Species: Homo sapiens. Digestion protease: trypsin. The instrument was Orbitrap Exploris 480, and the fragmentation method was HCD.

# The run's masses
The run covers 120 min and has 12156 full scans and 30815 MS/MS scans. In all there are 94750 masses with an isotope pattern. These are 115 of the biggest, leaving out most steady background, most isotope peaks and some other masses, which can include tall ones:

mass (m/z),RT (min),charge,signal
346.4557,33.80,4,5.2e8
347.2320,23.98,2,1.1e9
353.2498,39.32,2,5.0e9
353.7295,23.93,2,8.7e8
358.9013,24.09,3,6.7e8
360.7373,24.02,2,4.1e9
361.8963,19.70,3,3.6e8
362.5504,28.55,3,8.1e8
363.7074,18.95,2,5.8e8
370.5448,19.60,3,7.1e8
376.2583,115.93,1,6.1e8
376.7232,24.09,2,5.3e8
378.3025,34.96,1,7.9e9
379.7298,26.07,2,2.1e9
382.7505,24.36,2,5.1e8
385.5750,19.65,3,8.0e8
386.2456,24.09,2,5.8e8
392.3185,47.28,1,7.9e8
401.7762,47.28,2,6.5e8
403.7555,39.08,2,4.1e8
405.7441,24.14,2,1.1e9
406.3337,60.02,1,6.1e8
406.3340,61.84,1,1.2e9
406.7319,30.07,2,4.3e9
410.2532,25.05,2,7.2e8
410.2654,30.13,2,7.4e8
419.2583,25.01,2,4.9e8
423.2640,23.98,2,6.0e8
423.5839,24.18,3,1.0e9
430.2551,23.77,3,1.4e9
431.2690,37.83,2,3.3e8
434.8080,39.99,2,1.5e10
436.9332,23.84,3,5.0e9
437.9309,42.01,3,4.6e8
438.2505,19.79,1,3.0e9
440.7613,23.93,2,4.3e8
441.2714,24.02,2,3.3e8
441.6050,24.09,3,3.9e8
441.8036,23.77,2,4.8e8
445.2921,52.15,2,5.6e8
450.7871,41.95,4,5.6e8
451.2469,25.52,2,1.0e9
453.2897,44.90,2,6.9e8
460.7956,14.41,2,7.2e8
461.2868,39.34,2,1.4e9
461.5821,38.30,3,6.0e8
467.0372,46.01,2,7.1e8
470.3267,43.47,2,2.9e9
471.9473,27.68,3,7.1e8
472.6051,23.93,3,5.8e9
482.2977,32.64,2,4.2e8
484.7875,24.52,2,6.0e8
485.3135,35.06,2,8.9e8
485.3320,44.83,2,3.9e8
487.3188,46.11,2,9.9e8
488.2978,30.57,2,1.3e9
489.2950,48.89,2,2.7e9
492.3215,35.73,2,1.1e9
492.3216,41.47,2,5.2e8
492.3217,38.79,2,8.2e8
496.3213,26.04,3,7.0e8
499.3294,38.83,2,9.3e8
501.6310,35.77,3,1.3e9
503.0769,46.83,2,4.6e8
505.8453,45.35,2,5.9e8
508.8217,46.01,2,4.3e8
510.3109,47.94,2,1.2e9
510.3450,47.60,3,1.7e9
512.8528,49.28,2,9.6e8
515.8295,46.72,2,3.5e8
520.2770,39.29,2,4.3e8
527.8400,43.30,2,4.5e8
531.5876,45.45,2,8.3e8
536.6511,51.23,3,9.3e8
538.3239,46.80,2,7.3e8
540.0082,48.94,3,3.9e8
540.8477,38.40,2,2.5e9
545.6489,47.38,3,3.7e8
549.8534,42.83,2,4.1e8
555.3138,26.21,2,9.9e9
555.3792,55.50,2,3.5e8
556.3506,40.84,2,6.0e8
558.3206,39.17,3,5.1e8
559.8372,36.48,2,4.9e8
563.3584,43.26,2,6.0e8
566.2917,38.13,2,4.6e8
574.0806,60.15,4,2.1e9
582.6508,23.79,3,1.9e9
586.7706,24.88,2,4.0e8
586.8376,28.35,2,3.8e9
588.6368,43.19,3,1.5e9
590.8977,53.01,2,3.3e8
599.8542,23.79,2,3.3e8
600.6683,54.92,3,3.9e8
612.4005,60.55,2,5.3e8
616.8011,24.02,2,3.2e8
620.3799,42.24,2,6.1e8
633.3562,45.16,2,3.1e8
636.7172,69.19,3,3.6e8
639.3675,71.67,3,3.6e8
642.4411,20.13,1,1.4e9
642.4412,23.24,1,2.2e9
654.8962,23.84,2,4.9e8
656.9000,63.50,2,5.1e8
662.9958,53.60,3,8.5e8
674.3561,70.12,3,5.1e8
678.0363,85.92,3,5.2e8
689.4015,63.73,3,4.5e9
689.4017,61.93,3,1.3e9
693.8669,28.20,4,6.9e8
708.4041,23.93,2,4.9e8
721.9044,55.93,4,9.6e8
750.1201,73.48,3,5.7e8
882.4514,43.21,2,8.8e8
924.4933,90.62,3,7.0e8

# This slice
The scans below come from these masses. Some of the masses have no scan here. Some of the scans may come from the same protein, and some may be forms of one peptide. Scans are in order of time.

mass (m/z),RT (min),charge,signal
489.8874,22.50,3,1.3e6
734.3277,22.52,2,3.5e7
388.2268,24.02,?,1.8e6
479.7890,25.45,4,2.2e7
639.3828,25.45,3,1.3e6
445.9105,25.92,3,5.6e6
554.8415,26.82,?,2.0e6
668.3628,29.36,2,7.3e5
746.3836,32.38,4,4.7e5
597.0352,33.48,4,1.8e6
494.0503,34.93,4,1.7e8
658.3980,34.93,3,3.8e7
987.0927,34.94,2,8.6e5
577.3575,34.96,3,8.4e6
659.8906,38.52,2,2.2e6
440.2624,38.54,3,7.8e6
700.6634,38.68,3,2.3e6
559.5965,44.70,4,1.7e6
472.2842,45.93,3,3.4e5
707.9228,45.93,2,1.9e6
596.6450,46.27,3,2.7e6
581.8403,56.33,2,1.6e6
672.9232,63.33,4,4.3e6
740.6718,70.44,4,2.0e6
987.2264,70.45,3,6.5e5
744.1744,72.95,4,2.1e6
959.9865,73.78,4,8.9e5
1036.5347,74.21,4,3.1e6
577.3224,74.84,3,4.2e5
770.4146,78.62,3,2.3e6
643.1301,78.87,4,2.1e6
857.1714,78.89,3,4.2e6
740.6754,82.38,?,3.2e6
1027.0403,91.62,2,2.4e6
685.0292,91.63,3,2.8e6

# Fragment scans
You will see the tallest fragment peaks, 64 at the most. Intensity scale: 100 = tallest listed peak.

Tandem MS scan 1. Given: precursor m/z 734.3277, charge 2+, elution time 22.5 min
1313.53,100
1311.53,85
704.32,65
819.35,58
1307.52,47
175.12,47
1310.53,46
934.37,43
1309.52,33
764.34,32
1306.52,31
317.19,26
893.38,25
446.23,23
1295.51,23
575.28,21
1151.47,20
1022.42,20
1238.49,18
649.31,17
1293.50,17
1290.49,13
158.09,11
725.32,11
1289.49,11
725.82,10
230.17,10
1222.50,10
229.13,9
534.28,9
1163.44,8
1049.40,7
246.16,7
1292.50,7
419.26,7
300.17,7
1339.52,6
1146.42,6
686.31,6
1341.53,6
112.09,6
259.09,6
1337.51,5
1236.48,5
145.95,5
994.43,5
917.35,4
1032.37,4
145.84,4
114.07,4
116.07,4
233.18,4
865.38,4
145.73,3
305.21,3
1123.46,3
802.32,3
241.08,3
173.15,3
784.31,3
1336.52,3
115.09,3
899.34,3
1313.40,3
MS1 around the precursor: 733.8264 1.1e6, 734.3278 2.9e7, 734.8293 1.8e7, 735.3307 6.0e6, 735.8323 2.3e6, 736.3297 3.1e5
Explained peaks:
mz,ion
112.09,imm. R-NH3
158.09,y1-NH3
175.12,y1
229.13,y2-NH3
241.08,int EE-H2O
246.16,y2
259.09,int EE
300.17,y3-NH3
305.21,whole tag
317.19,y3
419.26,b1
446.23,y4
534.28,b2
575.28,y5
649.31,b3
686.31,y6-H2O
704.32,y6
725.32,precursor-H2O++
725.82,precursor-NH3++
764.34,b4
802.32,y7-NH3
819.35,y7
865.38,a5
893.38,b5
917.35,y8-NH3
934.37,y8
994.43,a6
1022.42,b6
1032.37,y9-NH3
1049.40,y9
1123.46,a7
1151.47,b7
1222.50,b8
Likeliest peptide: (tmtpro)-NDDDEEEAAR
Conf.: 99%

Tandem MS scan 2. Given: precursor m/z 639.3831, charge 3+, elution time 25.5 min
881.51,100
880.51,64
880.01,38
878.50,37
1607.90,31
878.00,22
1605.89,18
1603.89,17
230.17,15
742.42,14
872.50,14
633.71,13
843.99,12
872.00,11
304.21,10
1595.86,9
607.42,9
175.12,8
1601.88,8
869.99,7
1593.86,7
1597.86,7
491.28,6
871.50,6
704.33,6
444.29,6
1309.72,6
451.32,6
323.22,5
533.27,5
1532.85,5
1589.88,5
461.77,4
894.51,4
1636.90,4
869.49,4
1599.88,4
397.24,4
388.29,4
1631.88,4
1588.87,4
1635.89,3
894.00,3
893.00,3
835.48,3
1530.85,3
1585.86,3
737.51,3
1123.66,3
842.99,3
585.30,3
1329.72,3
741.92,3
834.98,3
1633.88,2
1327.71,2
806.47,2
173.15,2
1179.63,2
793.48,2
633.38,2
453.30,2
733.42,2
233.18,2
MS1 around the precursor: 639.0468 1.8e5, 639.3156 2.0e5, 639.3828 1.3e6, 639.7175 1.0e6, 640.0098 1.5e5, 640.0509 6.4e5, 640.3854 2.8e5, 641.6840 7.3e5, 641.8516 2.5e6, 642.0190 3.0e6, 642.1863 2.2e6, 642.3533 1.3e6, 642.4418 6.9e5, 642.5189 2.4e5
Explained peaks:
mz,ion
304.21,y2++
397.24,y4++
451.32,y1
461.77,y5++
607.42,y2
633.38,precursor-H2O+++
633.71,precursor-NH3+++
733.42,b7++
737.51,b1
793.48,y4
1123.66,b4
1179.63,y7
1309.72,b6
Likeliest peptide: (tmtpro)-K(tmtpro)QEEADRK(tmtpro)
Conf.: 90%

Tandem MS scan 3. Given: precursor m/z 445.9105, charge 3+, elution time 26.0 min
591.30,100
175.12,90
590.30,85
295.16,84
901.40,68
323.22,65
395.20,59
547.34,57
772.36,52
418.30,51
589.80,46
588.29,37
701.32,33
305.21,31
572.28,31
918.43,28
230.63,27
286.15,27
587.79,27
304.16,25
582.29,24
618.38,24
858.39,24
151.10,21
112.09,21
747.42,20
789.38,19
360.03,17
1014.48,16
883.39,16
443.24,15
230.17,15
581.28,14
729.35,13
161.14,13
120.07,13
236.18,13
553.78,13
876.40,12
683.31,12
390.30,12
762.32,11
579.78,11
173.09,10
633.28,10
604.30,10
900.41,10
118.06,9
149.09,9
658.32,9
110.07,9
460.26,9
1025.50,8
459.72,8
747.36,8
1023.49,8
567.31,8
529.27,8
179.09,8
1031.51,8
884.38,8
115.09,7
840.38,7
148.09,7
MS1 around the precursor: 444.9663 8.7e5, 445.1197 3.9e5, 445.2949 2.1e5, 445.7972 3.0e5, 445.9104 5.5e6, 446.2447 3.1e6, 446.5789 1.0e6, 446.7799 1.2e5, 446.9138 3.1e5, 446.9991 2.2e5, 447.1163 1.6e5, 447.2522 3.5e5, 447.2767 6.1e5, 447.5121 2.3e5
Explained peaks:
mz,ion
112.09,imm. R-NH3
175.12,y1
230.63,y3++
286.15,y2-H2O
295.16,y4++
304.16,y2
305.21,whole tag
390.30,a1
395.20,y6++
418.30,b1
443.24,y3-NH3
459.72,y7++
460.26,y3
547.34,b2
572.28,y4-NH3
618.38,b3
701.32,y5-NH3
747.42,b4
772.36,y6-NH3
789.38,y6
900.41,y7-H2O
901.40,y7-NH3
918.43,y7
Likeliest peptide: (tmtpro)-LEAEERER
Conf.: 99%

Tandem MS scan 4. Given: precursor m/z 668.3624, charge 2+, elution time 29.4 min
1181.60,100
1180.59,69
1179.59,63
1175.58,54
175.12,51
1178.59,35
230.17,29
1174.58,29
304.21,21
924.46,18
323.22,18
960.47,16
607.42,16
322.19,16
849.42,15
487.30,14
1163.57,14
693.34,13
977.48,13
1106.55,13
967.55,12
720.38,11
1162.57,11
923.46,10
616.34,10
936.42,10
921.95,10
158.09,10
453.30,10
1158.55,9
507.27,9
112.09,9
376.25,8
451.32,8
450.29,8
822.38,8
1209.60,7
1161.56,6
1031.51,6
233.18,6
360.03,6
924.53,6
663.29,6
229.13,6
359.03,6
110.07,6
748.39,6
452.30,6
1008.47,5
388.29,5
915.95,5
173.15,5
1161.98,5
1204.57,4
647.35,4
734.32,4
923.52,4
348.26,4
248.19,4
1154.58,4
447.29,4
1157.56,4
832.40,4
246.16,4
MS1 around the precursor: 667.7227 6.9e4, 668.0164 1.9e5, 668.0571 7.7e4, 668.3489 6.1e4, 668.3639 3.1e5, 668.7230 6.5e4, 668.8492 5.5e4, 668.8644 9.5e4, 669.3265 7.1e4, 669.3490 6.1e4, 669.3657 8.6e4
Explained peaks:
mz,ion
112.09,imm. R-NH3
158.09,y1-NH3
175.12,y1
229.13,y2-NH3
246.16,y2
348.26,a1
376.25,b1
487.30,y4
616.34,y5
720.38,b4
832.40,b5-NH3
849.42,b5
960.47,y8
977.48,b6
Likeliest peptide: (tmtpro)-ASQEEQIAR
Conf.: 99%
Further peaks fit a co-eluting peptide: (tmtpro)-SDADENVSASDK(tmtpro)R, charge 3, m/z 668.02; its peaks: b2 507.27, y2 607.42, b4 693.34, b5 822.38, b6 936.42, y6 967.55

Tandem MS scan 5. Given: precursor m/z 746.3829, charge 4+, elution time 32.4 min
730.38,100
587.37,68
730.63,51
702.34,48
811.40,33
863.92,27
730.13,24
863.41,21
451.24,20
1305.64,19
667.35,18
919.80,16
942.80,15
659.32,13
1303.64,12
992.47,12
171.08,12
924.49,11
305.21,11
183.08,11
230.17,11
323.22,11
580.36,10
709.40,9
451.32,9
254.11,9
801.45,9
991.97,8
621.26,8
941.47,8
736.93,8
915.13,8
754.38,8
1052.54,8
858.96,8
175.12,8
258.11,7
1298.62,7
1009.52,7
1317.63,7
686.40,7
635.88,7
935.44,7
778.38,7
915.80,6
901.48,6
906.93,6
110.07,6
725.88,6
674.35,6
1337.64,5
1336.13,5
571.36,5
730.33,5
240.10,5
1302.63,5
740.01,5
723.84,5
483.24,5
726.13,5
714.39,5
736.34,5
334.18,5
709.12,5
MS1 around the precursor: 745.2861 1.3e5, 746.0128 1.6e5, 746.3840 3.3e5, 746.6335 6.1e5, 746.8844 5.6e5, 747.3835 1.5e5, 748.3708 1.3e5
Explained peaks:
mz,ion
305.21,whole tag
451.32,y1
483.24,b5++
571.36,y4++
580.36,y2
635.88,y5++
686.40,y6++
709.40,y3
730.38,precursor-CH4SO++++
730.63,precursor-CH4SO++++ iso1
736.93,y7++
801.45,y8++
858.96,y9++
901.48,b5-CH4SO
1009.52,y12++
1317.63,b9-CH4SO
Likeliest peptide: (tmtpro)-RM(ox)QNDTAEN(deam)ETTEK(tmtpro)EEK(tmtpro)
Conf.: 90%

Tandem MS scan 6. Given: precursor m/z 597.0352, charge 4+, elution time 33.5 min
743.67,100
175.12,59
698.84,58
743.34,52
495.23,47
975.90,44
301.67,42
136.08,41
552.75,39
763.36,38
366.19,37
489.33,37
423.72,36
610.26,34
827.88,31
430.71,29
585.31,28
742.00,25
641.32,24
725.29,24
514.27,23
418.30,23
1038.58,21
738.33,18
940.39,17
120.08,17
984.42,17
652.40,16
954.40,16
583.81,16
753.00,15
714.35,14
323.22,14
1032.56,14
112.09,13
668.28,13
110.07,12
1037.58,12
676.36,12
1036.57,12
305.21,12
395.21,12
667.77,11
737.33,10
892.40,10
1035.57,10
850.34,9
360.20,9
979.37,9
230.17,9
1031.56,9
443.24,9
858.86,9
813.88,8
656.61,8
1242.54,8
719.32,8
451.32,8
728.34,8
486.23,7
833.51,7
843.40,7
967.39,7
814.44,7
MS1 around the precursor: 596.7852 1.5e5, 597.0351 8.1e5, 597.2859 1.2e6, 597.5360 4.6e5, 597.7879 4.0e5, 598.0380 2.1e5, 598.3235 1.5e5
Explained peaks:
mz,ion
112.09,imm. R-NH3
136.08,imm. Y
175.12,y1
301.67,y5++
305.21,whole tag
366.19,y6++
418.30,b1
430.71,y7++
443.24,y3-NH3
486.23,y8-H2O++
489.33,b2
495.23,y8++
514.27,y4-NH3
552.75,y9++
583.81,b7++
585.31,y5-NH3
610.26,y10++
641.32,b8++
652.40,b3
656.61,y16+++
667.77,y11++
668.28,y11++ iso1
698.84,b9++
714.35,y6-NH3
725.29,y12++
763.36,b10++
827.88,b11++
843.40,y7-NH3
858.86,y14-NH3++
892.40,b12++
940.39,y15-NH3++
975.90,y16-NH3++
984.42,y16++
Likeliest peptide: (tmtpro)-IAYQRN(deam)DDDEEEAARER
Conf.: 95%

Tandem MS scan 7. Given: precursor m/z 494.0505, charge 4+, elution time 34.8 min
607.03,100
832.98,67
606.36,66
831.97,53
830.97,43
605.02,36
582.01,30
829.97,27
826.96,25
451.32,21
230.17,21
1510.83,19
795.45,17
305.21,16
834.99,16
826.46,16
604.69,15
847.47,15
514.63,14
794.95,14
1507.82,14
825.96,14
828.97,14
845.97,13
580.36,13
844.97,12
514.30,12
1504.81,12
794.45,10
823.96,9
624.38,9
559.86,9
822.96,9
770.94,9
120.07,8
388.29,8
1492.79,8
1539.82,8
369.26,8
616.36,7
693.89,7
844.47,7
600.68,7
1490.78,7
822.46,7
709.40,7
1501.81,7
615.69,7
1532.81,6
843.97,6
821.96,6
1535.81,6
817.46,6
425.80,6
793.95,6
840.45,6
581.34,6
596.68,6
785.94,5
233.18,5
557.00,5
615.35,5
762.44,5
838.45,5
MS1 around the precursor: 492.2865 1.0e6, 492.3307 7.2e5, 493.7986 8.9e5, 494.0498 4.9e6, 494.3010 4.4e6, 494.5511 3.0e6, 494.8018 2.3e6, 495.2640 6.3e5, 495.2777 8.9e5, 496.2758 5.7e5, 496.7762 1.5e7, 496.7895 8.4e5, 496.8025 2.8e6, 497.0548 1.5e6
Explained peaks:
mz,ion
305.21,whole tag
369.26,b1++
425.80,b2++
451.32,y1
559.86,b4-NH3++
580.36,y2
624.38,b5-NH3++
709.40,y3
838.45,y4
Likeliest peptide: (tmtpro)-K(tmtpro)LREEEEK(tmtpro)
Conf.: 90%

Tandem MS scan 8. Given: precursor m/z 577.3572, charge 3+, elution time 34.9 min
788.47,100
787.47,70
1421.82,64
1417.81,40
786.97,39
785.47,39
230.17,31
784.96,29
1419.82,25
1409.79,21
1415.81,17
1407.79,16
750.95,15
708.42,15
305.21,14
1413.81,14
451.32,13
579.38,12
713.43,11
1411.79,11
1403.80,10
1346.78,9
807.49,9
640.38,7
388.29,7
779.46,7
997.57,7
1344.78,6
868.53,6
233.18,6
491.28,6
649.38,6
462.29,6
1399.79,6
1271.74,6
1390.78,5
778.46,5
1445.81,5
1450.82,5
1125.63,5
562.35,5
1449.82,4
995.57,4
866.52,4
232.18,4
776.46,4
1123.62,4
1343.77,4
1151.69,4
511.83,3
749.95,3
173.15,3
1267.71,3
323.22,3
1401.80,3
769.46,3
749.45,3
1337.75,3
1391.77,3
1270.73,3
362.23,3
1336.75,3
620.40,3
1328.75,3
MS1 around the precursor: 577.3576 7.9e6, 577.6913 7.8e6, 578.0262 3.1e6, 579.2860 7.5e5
Explained peaks:
mz,ion
305.21,whole tag
362.23,b1
451.32,y1
462.29,b3++
491.28,b2
511.83,b4++
562.35,y2-NH3
579.38,y2
620.40,y5++
640.38,b6++
708.42,y3
807.49,y4
1151.69,b5
Likeliest peptide: (tmtpro)-GEK(tmtpro)VEQK(tmtpro)
Conf.: 90%

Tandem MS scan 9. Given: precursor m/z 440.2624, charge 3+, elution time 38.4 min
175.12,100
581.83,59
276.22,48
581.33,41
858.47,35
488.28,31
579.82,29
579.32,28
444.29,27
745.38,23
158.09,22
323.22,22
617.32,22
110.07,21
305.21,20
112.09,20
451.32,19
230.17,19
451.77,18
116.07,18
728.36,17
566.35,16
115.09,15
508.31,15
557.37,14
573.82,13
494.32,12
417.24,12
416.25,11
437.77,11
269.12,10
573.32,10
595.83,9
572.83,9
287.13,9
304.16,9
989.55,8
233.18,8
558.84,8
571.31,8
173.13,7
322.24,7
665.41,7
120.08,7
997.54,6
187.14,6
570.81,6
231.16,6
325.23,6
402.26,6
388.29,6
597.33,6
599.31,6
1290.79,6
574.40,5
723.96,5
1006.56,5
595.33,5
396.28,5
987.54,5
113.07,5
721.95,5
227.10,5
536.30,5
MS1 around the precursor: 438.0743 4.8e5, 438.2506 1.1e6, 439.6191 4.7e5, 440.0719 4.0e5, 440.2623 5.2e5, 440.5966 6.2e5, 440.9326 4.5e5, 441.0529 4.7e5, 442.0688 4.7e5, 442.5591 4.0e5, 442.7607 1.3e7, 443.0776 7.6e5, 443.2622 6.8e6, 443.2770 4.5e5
Explained peaks:
mz,ion
112.09,imm. R-NH3
158.09,y1-NH3
175.12,y1
231.16,b1++
287.13,y2-NH3
304.16,y2
305.21,whole tag
416.25,b4++
417.24,y3
451.77,b5++
488.28,y4
508.31,b6++
557.37,b2-NH3
572.83,b7++
574.40,b2
599.31,y5-H2O
617.32,y5
728.36,y6-NH3
745.38,y6
858.47,y7
Likeliest peptide: (tmtpro)-RLQEALER
Conf.: 99%

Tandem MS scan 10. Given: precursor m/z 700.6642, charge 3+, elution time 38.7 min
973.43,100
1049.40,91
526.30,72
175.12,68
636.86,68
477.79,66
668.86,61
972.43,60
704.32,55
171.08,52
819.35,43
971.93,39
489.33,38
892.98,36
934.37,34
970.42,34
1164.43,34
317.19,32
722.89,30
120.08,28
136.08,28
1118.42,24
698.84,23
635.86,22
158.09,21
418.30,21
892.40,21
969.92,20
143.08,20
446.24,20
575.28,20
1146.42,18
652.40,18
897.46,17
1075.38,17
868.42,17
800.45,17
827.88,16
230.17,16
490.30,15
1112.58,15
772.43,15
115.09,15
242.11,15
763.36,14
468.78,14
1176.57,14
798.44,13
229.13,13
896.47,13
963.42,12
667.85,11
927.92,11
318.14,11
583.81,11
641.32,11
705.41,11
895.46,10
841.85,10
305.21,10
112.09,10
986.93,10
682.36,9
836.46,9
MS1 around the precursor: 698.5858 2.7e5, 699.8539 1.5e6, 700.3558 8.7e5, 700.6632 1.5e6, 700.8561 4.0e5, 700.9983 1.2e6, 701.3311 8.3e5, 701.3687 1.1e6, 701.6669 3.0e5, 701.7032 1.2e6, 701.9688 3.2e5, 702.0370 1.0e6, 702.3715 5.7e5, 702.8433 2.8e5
Relative to scan 6, the neutral mass is about 285.14 Da lighter. Shared peaks include that scan's b3, b7++, b8++, b9++, b10++, b11++, b12++ and y1. Shifted by that mass, divided by the ion's charge: that scan's y16++ to 841.85 (y14++ here).
Explained peaks:
mz,ion
112.09,imm. R-NH3
115.09,int AA-CO
136.08,imm. Y
143.08,int AA
158.09,y1-NH3
175.12,y1
229.13,y2-NH3
305.21,whole tag
317.19,y3
418.30,b1
446.24,y4
468.78,b5++
489.33,b2
526.30,b6++
575.28,y5
583.81,b7++
641.32,b8++
652.40,b3
698.84,b9++
704.32,y6
763.36,b10++
819.35,y7
827.88,b11++
841.85,y14++
892.40,b12++
927.92,b13++
934.37,y8
1049.40,y9
1146.42,y10-H2O
1164.43,y10
Likeliest peptide: (tmtpro)-IAYQRN(deam)DDDEEEAAR
Conf.: 99%

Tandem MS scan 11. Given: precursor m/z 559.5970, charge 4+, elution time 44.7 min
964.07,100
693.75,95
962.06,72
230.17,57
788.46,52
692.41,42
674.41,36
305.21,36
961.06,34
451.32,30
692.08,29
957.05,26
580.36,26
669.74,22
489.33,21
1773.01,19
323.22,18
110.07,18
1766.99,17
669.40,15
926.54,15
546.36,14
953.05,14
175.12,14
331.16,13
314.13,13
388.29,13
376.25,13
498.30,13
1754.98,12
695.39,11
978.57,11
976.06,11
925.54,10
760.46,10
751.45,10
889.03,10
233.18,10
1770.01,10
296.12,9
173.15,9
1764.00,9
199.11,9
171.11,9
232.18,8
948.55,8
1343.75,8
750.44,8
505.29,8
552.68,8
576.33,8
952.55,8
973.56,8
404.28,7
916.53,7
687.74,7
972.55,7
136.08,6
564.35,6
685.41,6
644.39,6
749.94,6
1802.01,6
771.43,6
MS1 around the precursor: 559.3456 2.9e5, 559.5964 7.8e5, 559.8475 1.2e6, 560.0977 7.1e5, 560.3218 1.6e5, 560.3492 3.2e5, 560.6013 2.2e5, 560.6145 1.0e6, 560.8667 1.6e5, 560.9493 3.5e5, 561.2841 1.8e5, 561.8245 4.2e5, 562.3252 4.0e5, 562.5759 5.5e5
Explained peaks:
mz,ion
305.21,whole tag
451.32,y1
498.30,b3++
552.68,b6+++
564.35,y4++
580.36,y2
685.41,y6++
695.39,y3
749.94,y7++
750.44,y7++ iso1
978.57,b3-NH3
Likeliest peptide: (tmtpro)-K(tmtpro)EEIK(tmtpro)DEK(tmtpro)
Conf.: 90%

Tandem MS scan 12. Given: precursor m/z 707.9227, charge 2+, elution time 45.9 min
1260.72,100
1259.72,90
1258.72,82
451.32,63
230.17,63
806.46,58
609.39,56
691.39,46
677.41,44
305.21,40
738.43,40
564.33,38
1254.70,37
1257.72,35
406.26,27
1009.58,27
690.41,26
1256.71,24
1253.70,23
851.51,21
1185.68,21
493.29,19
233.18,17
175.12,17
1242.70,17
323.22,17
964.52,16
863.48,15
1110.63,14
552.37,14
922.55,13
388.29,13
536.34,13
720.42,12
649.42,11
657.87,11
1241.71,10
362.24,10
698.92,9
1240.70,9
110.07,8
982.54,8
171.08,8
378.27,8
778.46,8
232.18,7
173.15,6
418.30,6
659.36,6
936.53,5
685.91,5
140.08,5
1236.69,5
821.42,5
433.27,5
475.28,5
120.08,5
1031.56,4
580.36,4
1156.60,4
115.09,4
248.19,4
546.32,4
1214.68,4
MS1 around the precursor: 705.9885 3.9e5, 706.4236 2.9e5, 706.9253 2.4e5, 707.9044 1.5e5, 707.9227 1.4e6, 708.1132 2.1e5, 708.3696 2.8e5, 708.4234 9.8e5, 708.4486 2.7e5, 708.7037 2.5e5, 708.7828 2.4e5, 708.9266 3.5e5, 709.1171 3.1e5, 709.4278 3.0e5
Explained peaks:
mz,ion
305.21,whole tag
378.27,a1
406.26,b1
451.32,y1
475.28,b2-H2O
493.29,b2
536.34,a3
546.32,b3-H2O
552.37,y2
564.33,b3
609.39,y3
649.42,a4
677.41,b4
698.92,precursor-H2O++
720.42,y4-H2O
738.43,y4
778.46,a5
806.46,b5
851.51,y5
863.48,b6
922.55,y6
936.53,a7
964.52,b7
1009.58,y7
Likeliest peptide: (tmtpro)-TSAIEGTK(tmtpro)
Conf.: 99%

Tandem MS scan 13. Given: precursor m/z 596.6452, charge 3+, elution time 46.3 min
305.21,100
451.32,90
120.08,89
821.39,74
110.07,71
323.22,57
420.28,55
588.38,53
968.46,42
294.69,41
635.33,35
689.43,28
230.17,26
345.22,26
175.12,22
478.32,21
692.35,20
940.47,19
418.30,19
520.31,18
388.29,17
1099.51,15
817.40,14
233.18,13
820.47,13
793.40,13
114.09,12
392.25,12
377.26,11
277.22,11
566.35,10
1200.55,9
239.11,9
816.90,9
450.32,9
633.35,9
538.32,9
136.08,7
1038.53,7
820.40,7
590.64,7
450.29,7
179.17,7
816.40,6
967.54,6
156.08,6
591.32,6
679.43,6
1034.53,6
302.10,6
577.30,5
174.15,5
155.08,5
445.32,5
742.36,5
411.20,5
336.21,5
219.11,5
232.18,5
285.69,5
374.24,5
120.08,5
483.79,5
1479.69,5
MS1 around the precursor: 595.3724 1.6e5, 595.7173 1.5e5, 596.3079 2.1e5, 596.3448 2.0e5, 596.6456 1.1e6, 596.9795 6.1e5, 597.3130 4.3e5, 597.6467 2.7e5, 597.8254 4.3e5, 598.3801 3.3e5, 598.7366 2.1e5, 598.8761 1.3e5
Explained peaks:
mz,ion
110.07,imm. H
120.08,imm. F
239.11,int TH
294.69,y2++
302.10,int N(deam)GE
305.21,whole tag
336.21,y3-H2O++
345.22,y3++
392.25,b1
451.32,y1
520.31,b2
577.30,y7++
588.38,y2
590.64,precursor-H2O+++
635.33,b3
689.43,y3
692.35,b4
793.40,a5
820.47,y4
821.39,b5
940.47,a6
967.54,y5
968.46,b6
1099.51,b7
1200.55,b8
Likeliest peptide: (tmtpro)-SQN(deam)GEFMTHK(tmtpro)
Conf.: 99%

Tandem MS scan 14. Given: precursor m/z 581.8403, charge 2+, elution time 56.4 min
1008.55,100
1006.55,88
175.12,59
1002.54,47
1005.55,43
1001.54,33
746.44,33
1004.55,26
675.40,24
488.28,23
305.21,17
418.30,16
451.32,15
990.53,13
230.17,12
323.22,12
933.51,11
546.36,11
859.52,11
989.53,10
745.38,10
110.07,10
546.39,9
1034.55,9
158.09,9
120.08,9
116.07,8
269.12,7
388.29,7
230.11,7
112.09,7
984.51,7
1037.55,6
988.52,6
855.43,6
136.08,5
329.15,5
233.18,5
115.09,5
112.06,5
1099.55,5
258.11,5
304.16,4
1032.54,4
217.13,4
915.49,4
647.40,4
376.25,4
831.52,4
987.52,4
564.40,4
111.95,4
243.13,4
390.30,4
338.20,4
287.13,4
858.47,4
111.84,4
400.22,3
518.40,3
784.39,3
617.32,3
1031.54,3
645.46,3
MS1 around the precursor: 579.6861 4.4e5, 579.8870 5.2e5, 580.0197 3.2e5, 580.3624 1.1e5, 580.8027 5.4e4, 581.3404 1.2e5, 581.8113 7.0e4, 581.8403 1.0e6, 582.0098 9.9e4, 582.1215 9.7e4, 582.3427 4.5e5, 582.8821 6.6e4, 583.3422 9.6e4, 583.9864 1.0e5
Relative to scan 9, this peptide measures about 156.10 Da lighter. Recurring here: scan 9's y1, y2, y4, y5 and y6. Moved by the same mass: that scan's b2 to 418.30 (b1 here).
Explained peaks:
mz,ion
112.09,imm. R-NH3
158.09,y1-NH3
175.12,y1
287.13,y2-NH3
304.16,y2
305.21,whole tag
329.15,int QEA
390.30,a1
400.22,y3-NH3
418.30,b1
488.28,y4
546.36,b2
617.32,y5
647.40,a3
675.40,b3
745.38,y6
746.44,b4
831.52,a5
859.52,b5
Likeliest peptide: (tmtpro)-LQEALER
Conf.: 99%

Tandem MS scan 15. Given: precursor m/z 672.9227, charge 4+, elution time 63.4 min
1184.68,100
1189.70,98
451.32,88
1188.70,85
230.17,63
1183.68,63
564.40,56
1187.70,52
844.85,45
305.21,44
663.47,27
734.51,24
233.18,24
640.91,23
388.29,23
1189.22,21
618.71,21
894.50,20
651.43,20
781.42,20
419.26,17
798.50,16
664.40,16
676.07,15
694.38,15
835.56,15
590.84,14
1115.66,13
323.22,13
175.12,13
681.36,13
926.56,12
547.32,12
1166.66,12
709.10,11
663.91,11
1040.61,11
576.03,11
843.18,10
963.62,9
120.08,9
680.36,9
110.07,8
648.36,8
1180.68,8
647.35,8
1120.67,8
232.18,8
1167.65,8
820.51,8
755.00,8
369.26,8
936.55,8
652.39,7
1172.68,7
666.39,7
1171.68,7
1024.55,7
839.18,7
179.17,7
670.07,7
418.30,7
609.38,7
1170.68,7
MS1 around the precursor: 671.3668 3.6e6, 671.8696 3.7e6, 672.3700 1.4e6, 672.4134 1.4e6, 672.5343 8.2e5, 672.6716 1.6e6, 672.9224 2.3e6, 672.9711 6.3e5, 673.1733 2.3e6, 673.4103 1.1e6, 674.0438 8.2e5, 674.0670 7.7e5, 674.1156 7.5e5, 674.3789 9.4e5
Explained peaks:
mz,ion
305.21,whole tag
369.26,b1++
451.32,y1
564.40,y2
576.03,b7+++
590.84,b5++
618.71,b8+++
652.39,b9+++
663.47,y3
676.07,b10+++
709.10,b11+++
734.51,y4
755.00,y8++
835.56,y5
963.62,y6
1180.68,b5
Likeliest peptide: (tmtpro)-K(tmtpro)AQEDK(tmtpro)LQTAVLK(tmtpro)
Conf.: 99%

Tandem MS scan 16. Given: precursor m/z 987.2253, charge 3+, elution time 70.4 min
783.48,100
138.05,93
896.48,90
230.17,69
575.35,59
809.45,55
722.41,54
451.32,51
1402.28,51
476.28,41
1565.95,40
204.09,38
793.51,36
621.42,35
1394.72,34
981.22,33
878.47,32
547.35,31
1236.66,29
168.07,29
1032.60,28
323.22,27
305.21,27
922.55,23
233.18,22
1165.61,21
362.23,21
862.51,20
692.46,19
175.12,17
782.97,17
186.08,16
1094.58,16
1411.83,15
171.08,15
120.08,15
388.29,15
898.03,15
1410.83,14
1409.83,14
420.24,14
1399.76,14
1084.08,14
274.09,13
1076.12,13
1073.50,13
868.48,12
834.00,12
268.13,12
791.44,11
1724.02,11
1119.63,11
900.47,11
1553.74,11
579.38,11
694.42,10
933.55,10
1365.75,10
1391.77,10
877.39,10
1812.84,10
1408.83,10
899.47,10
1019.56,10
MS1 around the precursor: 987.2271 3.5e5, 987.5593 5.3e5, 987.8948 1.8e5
Explained peaks:
mz,ion
120.08,imm. F
305.21,whole tag
362.23,b1
451.32,y1
476.28,b2
547.35,a3
575.35,b3
621.42,y3
692.46,y4
694.42,a4
722.41,b4
783.48,y9++
791.44,b5-H2O
793.51,y5
809.45,b5
834.00,y10++
862.51,y11++
868.48,a6
878.47,b6-H2O
896.48,b6
898.03,y12++
922.55,y6
933.55,y13++
981.22,precursor-H2O+++
1019.56,b15++
1032.60,y15++
1076.12,y16++
1084.08,b16++
1094.58,b8
1119.63,y17++
1165.61,b9
1236.66,b10
1394.72,b12
1565.95,y9
1724.02,y11
Likeliest peptide: (tmtpro)-GNVFSSPTAAGTPNK(tmtpro)ETAGLK(tmtpro)
Conf.: 99%

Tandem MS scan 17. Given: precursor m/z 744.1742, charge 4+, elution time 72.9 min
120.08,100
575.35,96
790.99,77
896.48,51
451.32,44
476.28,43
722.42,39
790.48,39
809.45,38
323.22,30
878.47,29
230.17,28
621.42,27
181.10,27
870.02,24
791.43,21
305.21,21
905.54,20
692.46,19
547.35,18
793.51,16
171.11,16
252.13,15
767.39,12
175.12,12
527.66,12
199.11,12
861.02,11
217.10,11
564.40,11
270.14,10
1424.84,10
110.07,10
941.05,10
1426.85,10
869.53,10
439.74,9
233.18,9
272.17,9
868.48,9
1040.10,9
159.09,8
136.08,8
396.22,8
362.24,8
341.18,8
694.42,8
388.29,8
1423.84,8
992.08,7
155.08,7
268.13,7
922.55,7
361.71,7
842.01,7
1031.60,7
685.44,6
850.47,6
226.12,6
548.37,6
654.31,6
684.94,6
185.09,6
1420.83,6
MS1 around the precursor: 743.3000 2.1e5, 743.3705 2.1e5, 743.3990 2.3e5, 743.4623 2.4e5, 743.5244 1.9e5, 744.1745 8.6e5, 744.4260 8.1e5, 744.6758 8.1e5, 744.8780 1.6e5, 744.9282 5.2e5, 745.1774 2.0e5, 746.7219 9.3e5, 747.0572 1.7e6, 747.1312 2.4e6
Against scan 16, this peptide measures about 14.01 Da heavier. The peaks in common include scan 16's b3, b4, b5, b6, y1, y3, y4 and y5. Moved by the same mass, divided by the ion's charge: scan 16's y9++ to 790.48.
Explained peaks:
mz,ion
120.08,imm. F
171.11,int GL
181.10,int PT-H2O
185.09,int SP
199.11,int PT
252.13,int PTA-H2O
270.14,int PTA
305.21,whole tag
341.18,int PTAA
362.24,b1
451.32,y1
476.28,b2
547.35,a3
564.40,y2
575.35,b3
621.42,y3
684.94,y7++
685.44,y7++ iso1
692.46,y4
694.42,a4
722.42,b4
790.48,y9++
791.43,b5-H2O
793.51,y5
809.45,b5
868.48,a6
878.47,b6-H2O
896.48,b6
Likeliest peptide: (tmtpro)-GNVFSSPTAAGTPNK(tmtpro)E(me)TAGLK(tmtpro)
Conf.: 80%

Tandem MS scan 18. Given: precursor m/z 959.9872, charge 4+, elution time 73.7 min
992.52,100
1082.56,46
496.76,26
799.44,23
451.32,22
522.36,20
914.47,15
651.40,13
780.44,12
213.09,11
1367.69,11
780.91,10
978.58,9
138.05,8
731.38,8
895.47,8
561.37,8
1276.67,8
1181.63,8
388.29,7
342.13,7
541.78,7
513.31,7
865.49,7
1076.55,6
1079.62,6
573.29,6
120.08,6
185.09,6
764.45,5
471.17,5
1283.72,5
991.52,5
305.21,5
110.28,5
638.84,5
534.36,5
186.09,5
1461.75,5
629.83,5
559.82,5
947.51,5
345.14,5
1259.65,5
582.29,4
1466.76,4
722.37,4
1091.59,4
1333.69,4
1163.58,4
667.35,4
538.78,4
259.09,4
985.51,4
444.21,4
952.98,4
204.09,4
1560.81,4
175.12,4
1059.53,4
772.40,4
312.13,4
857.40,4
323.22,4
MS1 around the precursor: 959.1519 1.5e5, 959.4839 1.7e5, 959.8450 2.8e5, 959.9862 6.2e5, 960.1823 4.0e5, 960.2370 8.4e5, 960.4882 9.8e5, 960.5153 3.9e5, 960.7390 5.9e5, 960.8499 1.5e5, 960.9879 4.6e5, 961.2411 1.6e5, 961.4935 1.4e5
Explained peaks:
mz,ion
185.09,int PD-CO
186.09,int GQ
213.09,int PD
259.09,int EE
305.21,whole tag
342.13,int PDE
345.14,int TDQ
444.21,int QVTD
451.32,y1
471.17,int PDEE
496.76,y6++
522.36,y2
538.78,b6++
561.37,b2
573.29,b7-H2O++
582.29,b7++
629.83,b8-H2O++
638.84,b8++
651.40,y3
667.35,b9++
722.37,b10-H2O++
731.38,b10++
772.40,b11-NH3++
780.44,y4
780.91,b11++
895.47,y5
947.51,b5
952.98,b14++
992.52,y6
1059.53,b6-NH3
1076.55,b6
1091.59,y7
1163.58,b7
1259.65,b8-NH3
1276.67,b8
1333.69,b9
1461.75,b10
1560.81,b11
Likeliest peptide: QK(tmtpro)QEEESLGQVTDQVEVNAQNSVPDEEAK(tmtpro)
Conf.: 98%

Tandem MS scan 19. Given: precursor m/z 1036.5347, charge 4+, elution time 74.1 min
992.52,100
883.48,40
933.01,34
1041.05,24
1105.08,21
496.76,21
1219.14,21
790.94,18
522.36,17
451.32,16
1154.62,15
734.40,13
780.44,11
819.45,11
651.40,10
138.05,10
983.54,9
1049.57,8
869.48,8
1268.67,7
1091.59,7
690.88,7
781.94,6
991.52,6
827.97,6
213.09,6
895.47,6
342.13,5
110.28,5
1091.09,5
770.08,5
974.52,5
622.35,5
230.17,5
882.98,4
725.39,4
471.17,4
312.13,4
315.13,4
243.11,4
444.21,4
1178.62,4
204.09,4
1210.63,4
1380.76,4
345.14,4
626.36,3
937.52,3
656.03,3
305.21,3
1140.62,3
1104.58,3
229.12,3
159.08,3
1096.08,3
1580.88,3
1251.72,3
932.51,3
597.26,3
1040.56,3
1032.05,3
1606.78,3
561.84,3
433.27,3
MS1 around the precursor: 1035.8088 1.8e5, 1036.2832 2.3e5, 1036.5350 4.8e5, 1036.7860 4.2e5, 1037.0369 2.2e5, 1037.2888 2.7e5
Explained peaks:
mz,ion
213.09,int PD
229.12,int VE
243.11,int QN
305.21,whole tag
315.13,int N(deam)AQ
342.13,int PDE
345.14,int TDQ
433.27,b1
444.21,int QVTD
451.32,y1
471.17,int PDEE
496.76,y6++
522.36,y2
561.84,b4++
626.36,b5++
651.40,y3
690.88,b6++
725.39,b7-H2O++
734.40,b7++
780.44,y4
781.94,b8-H2O++
790.94,b8++
819.45,b9++
883.48,b10++
895.47,y5
933.01,b11++
983.54,b12++
992.52,y6
1041.05,b13++
1091.59,y7
1096.08,b14-H2O++
1105.08,b14++
1154.62,b15++
1178.62,y8
1210.63,b16-NH3++
1219.14,b16++
1251.72,b5
1268.67,b17++
1380.76,b6
1580.88,b8
1606.78,y12
Likeliest peptide: (tmtpro)-QK(tmtpro)QEEESLGQVTDQVEVN(deam)AQNSVPDEEAK(tmtpro) via the M+1 peak
Conf.: 70%
Could also be: (tmtpro)-QK(tmtpro)QEEESLGQVTDQVEVNAQ(deam)NSVPDEEAK(tmtpro) via the M+1 peak (prob. 15%)

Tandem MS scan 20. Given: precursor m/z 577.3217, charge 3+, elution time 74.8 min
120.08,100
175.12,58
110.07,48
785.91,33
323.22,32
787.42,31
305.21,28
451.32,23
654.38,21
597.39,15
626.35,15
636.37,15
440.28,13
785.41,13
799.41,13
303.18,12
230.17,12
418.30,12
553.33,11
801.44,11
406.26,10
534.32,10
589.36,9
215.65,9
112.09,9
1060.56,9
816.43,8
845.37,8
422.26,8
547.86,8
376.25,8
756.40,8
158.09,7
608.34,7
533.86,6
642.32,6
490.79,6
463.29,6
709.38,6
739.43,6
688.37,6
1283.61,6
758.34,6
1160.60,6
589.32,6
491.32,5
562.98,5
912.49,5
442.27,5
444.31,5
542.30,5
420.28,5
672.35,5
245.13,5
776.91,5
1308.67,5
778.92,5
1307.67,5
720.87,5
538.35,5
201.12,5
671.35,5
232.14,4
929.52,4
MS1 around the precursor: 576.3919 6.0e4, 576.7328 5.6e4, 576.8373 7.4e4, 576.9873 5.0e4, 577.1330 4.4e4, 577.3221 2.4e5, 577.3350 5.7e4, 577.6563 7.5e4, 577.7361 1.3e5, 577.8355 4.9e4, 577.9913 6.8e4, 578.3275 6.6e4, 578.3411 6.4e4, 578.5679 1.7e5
Explained peaks:
mz,ion
112.09,imm. R-NH3
120.08,imm. F
158.09,y1-NH3
175.12,y1
215.65,y3++
305.21,whole tag
406.26,b1
542.30,y4-NH3
553.33,b2
589.32,y9++
636.37,b3-H2O
654.38,b3
671.35,y5-NH3
688.37,y5
799.41,y6-NH3
801.44,b4
816.43,y6
912.49,y7-NH3
929.52,y7
1160.60,y9-NH3
1307.67,y10-NH3
1308.67,y10-NH3 iso1
Likeliest peptide: (tmtpro)-TFTFLQEEVRR
Conf.: 99%

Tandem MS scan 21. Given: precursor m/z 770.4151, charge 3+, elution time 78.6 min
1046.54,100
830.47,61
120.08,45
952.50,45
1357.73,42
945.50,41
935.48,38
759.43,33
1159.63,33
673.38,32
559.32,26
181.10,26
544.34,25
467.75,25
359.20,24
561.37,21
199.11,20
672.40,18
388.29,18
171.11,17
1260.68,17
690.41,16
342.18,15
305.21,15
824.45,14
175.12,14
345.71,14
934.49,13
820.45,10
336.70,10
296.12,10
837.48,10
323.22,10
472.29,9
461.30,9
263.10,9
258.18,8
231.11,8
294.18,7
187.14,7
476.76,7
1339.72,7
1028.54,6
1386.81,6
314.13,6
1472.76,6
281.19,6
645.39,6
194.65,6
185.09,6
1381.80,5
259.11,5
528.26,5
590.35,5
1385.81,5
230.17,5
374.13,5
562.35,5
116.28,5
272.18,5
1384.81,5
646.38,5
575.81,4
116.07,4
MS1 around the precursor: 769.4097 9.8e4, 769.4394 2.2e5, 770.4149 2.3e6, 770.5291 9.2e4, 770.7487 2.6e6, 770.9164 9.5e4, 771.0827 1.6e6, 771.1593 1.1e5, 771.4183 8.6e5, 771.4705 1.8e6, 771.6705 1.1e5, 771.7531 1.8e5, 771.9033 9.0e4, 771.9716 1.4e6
Explained peaks:
mz,ion
120.08,imm. F
171.11,int PT-CO
175.12,y1
181.10,int PT-H2O
185.09,int PS
199.11,int PT
263.10,int FD
272.18,b2-H2O++
281.19,b2++
296.12,int DPT-H2O
305.21,whole tag
314.13,int DPT
336.70,y6++
342.18,y3-NH3
345.71,b3++
359.20,y3
467.75,b5-H2O++
472.29,y4
476.76,b5++
528.26,int PTITD
544.34,b2-NH3
559.32,y5
561.37,b2
562.35,int K(tmtpro)E
575.81,b7++
672.40,y6
673.38,b3-NH3
690.41,b3
759.43,y7
820.45,b4-NH3
824.45,int K(tmtpro)EFD
830.47,y8
837.48,b4
934.49,b5-H2O
935.48,b5-NH3
945.50,y9
952.50,b5
1028.54,y10-H2O
1046.54,y10
1159.63,y11
1260.68,y12
1339.72,y13-H2O
1357.73,y13
1472.76,y14
Likeliest peptide: QK(tmtpro)EFDPTITDASLSLPSR
Conf.: 99%

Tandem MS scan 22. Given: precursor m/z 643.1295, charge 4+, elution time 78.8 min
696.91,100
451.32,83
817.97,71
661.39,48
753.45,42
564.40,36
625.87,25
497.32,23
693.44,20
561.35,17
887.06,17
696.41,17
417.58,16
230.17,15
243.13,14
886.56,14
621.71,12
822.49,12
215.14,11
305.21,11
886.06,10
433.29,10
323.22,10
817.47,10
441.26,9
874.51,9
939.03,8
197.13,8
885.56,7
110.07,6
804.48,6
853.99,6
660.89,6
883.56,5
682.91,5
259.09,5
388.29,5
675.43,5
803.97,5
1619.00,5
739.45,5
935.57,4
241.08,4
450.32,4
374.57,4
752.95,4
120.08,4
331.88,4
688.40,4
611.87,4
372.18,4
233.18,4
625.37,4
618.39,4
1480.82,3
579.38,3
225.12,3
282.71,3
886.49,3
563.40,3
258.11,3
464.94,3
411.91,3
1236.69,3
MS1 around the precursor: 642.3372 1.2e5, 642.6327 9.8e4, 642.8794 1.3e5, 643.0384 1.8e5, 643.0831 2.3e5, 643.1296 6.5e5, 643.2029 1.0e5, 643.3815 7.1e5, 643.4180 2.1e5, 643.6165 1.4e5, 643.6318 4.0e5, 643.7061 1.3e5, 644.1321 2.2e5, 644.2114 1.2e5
Explained peaks:
mz,ion
215.14,int LE-CO
225.12,int LE-H2O
241.08,int EE-H2O
243.13,int LE
258.11,int QE
259.09,int EE
282.71,y2++
305.21,whole tag
372.18,int ELE
433.29,b2++
451.32,y1
497.32,b3++
561.35,b4++
564.40,y2
625.87,b5++
661.39,b6++
675.43,y3-H2O
688.40,b7-NH3++
693.44,y3
696.91,b7++
753.45,b8++
804.48,y4-H2O
817.97,b9++
822.49,y4
874.51,b10++
935.57,y5
939.03,b11++
Likeliest peptide: (tmtpro)-QK(tmtpro)QQEAALELEELK(tmtpro)
Conf.: 99%

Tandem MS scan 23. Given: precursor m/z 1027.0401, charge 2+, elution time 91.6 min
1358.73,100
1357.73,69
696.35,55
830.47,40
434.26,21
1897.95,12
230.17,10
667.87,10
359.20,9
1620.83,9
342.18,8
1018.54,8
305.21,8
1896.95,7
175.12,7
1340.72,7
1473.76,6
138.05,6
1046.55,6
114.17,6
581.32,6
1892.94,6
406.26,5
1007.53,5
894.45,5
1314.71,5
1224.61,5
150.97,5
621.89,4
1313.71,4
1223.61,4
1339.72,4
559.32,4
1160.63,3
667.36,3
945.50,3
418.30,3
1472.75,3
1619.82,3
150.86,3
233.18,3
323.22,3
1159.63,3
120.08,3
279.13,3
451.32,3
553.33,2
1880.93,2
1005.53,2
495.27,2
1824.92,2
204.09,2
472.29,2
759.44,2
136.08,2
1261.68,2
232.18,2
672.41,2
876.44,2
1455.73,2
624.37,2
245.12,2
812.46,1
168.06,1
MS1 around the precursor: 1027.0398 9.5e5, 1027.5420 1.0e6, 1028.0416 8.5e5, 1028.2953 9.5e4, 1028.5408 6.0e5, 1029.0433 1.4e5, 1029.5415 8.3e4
Compared with scan 21, this peptide measures about 256.16 Da lighter. Recurring here: that scan's y6, y7, y8, y9, y10, y11, y13 and y14. Moved by the same mass: that scan's b3 to 434.26 (b1 here), b4 to 581.32 (b2 here), b5 to 696.35 (b3 here).
Explained peaks:
mz,ion
120.08,imm. F
175.12,y1
245.12,y2-NH3
305.21,whole tag
342.18,y3-NH3
359.20,y3
406.26,a1
434.26,b1
472.29,y4
553.33,a2
559.32,y5
581.32,b2
672.41,y6
696.35,b3
759.44,y7
812.46,y8-H2O
830.47,y8
876.44,b5-H2O
894.45,b5
945.50,y9
1007.53,b6
1018.54,precursor-NH3++
1046.55,y10
1159.63,y11
1160.63,y11 iso1
1223.61,b8
1224.61,b8 iso1
1339.72,y13-H2O
1357.73,y13
1358.73,y13 iso1
1455.73,y14-NH3
1472.75,y14
1619.82,y15
Likeliest peptide: (tmtpro)-EFDPTITDASLSLPSR
Conf.: 99%

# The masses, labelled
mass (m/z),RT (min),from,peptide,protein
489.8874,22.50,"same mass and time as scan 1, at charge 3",(tmtpro)-NDDDEEEAAR,CALD1
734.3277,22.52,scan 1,(tmtpro)-NDDDEEEAAR,CALD1
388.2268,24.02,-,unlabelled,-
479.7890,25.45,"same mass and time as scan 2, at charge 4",(tmtpro)-K(tmtpro)QEEADRK(tmtpro),CALD1
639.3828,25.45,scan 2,(tmtpro)-K(tmtpro)QEEADRK(tmtpro),CALD1
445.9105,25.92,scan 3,(tmtpro)-LEAEERER,CALD1
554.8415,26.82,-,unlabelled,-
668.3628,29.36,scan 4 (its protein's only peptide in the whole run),(tmtpro)-ASQEEQIAR,PPL (rests on one peptide)
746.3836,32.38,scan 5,(tmtpro)-RM(ox)QNDTAEN(deam)ETTEK(tmtpro)EEK(tmtpro),CALD1
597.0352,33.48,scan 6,(tmtpro)-IAYQRN(deam)DDDEEEAARER,CALD1
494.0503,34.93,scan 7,(tmtpro)-K(tmtpro)LREEEEK(tmtpro),CALD1 (or a close relative)
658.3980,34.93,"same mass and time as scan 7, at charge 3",(tmtpro)-K(tmtpro)LREEEEK(tmtpro),CALD1 (or a close relative)
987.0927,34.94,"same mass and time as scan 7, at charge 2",(tmtpro)-K(tmtpro)LREEEEK(tmtpro),CALD1 (or a close relative)
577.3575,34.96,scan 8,(tmtpro)-GEK(tmtpro)VEQK(tmtpro),CALD1
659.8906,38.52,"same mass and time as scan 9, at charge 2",(tmtpro)-RLQEALER,CALD1
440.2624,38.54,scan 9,(tmtpro)-RLQEALER,CALD1
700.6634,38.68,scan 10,(tmtpro)-IAYQRN(deam)DDDEEEAAR,CALD1
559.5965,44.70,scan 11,(tmtpro)-K(tmtpro)EEIK(tmtpro)DEK(tmtpro),CALD1
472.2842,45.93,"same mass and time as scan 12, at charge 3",(tmtpro)-TSAIEGTK(tmtpro),CALD1
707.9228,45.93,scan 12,(tmtpro)-TSAIEGTK(tmtpro),CALD1
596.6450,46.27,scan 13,(tmtpro)-SQN(deam)GEFMTHK(tmtpro),CALD1
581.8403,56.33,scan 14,(tmtpro)-LQEALER,CALD1 (or a close relative)
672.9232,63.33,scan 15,(tmtpro)-K(tmtpro)AQEDK(tmtpro)LQTAVLK(tmtpro),CALD1
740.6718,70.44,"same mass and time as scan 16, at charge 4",(tmtpro)-GNVFSSPTAAGTPNK(tmtpro)ETAGLK(tmtpro),CALD1
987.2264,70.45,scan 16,(tmtpro)-GNVFSSPTAAGTPNK(tmtpro)ETAGLK(tmtpro),CALD1
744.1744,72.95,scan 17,(tmtpro)-GNVFSSPTAAGTPNK(tmtpro)E(me)TAGLK(tmtpro) (uncertain),"CALD1, if the peptide is right"
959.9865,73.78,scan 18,QK(tmtpro)QEEESLGQVTDQVEVNAQNSVPDEEAK(tmtpro),CALD1
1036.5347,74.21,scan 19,(tmtpro)-QK(tmtpro)QEEESLGQVTDQVEVN(deam)AQNSVPDEEAK(tmtpro) via the M+1 peak (uncertain),CALD1
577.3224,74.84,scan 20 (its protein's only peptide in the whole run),(tmtpro)-TFTFLQEEVRR,TCIRG1 (rests on one peptide)
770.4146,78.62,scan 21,QK(tmtpro)EFDPTITDASLSLPSR,CALD1
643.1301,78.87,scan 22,(tmtpro)-QK(tmtpro)QQEAALELEELK(tmtpro),CALD1
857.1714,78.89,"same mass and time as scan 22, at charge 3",(tmtpro)-QK(tmtpro)QQEAALELEELK(tmtpro),CALD1
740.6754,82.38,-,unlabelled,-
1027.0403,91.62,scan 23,(tmtpro)-EFDPTITDASLSLPSR,CALD1
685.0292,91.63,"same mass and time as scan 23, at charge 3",(tmtpro)-EFDPTITDASLSLPSR,CALD1

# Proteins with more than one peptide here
- Scans 1, 2, 3, 5, 6, 7, 8, 9, 10, 11, 12, 13, 14, 15, 16, 18, 19, 21, 22 and 23: 19 peptides of Caldesmon (CALD1, Q05682). These scans cover residues 25-41, 52-80, 110-152, 272-279, 406-412, 422-434, 460-467, 493-502, 556-569, 587-601, 683-690 and 719-739 of its 793 residues. 2 of the peptides could also come from a close relative. Scan 17 may belong here too.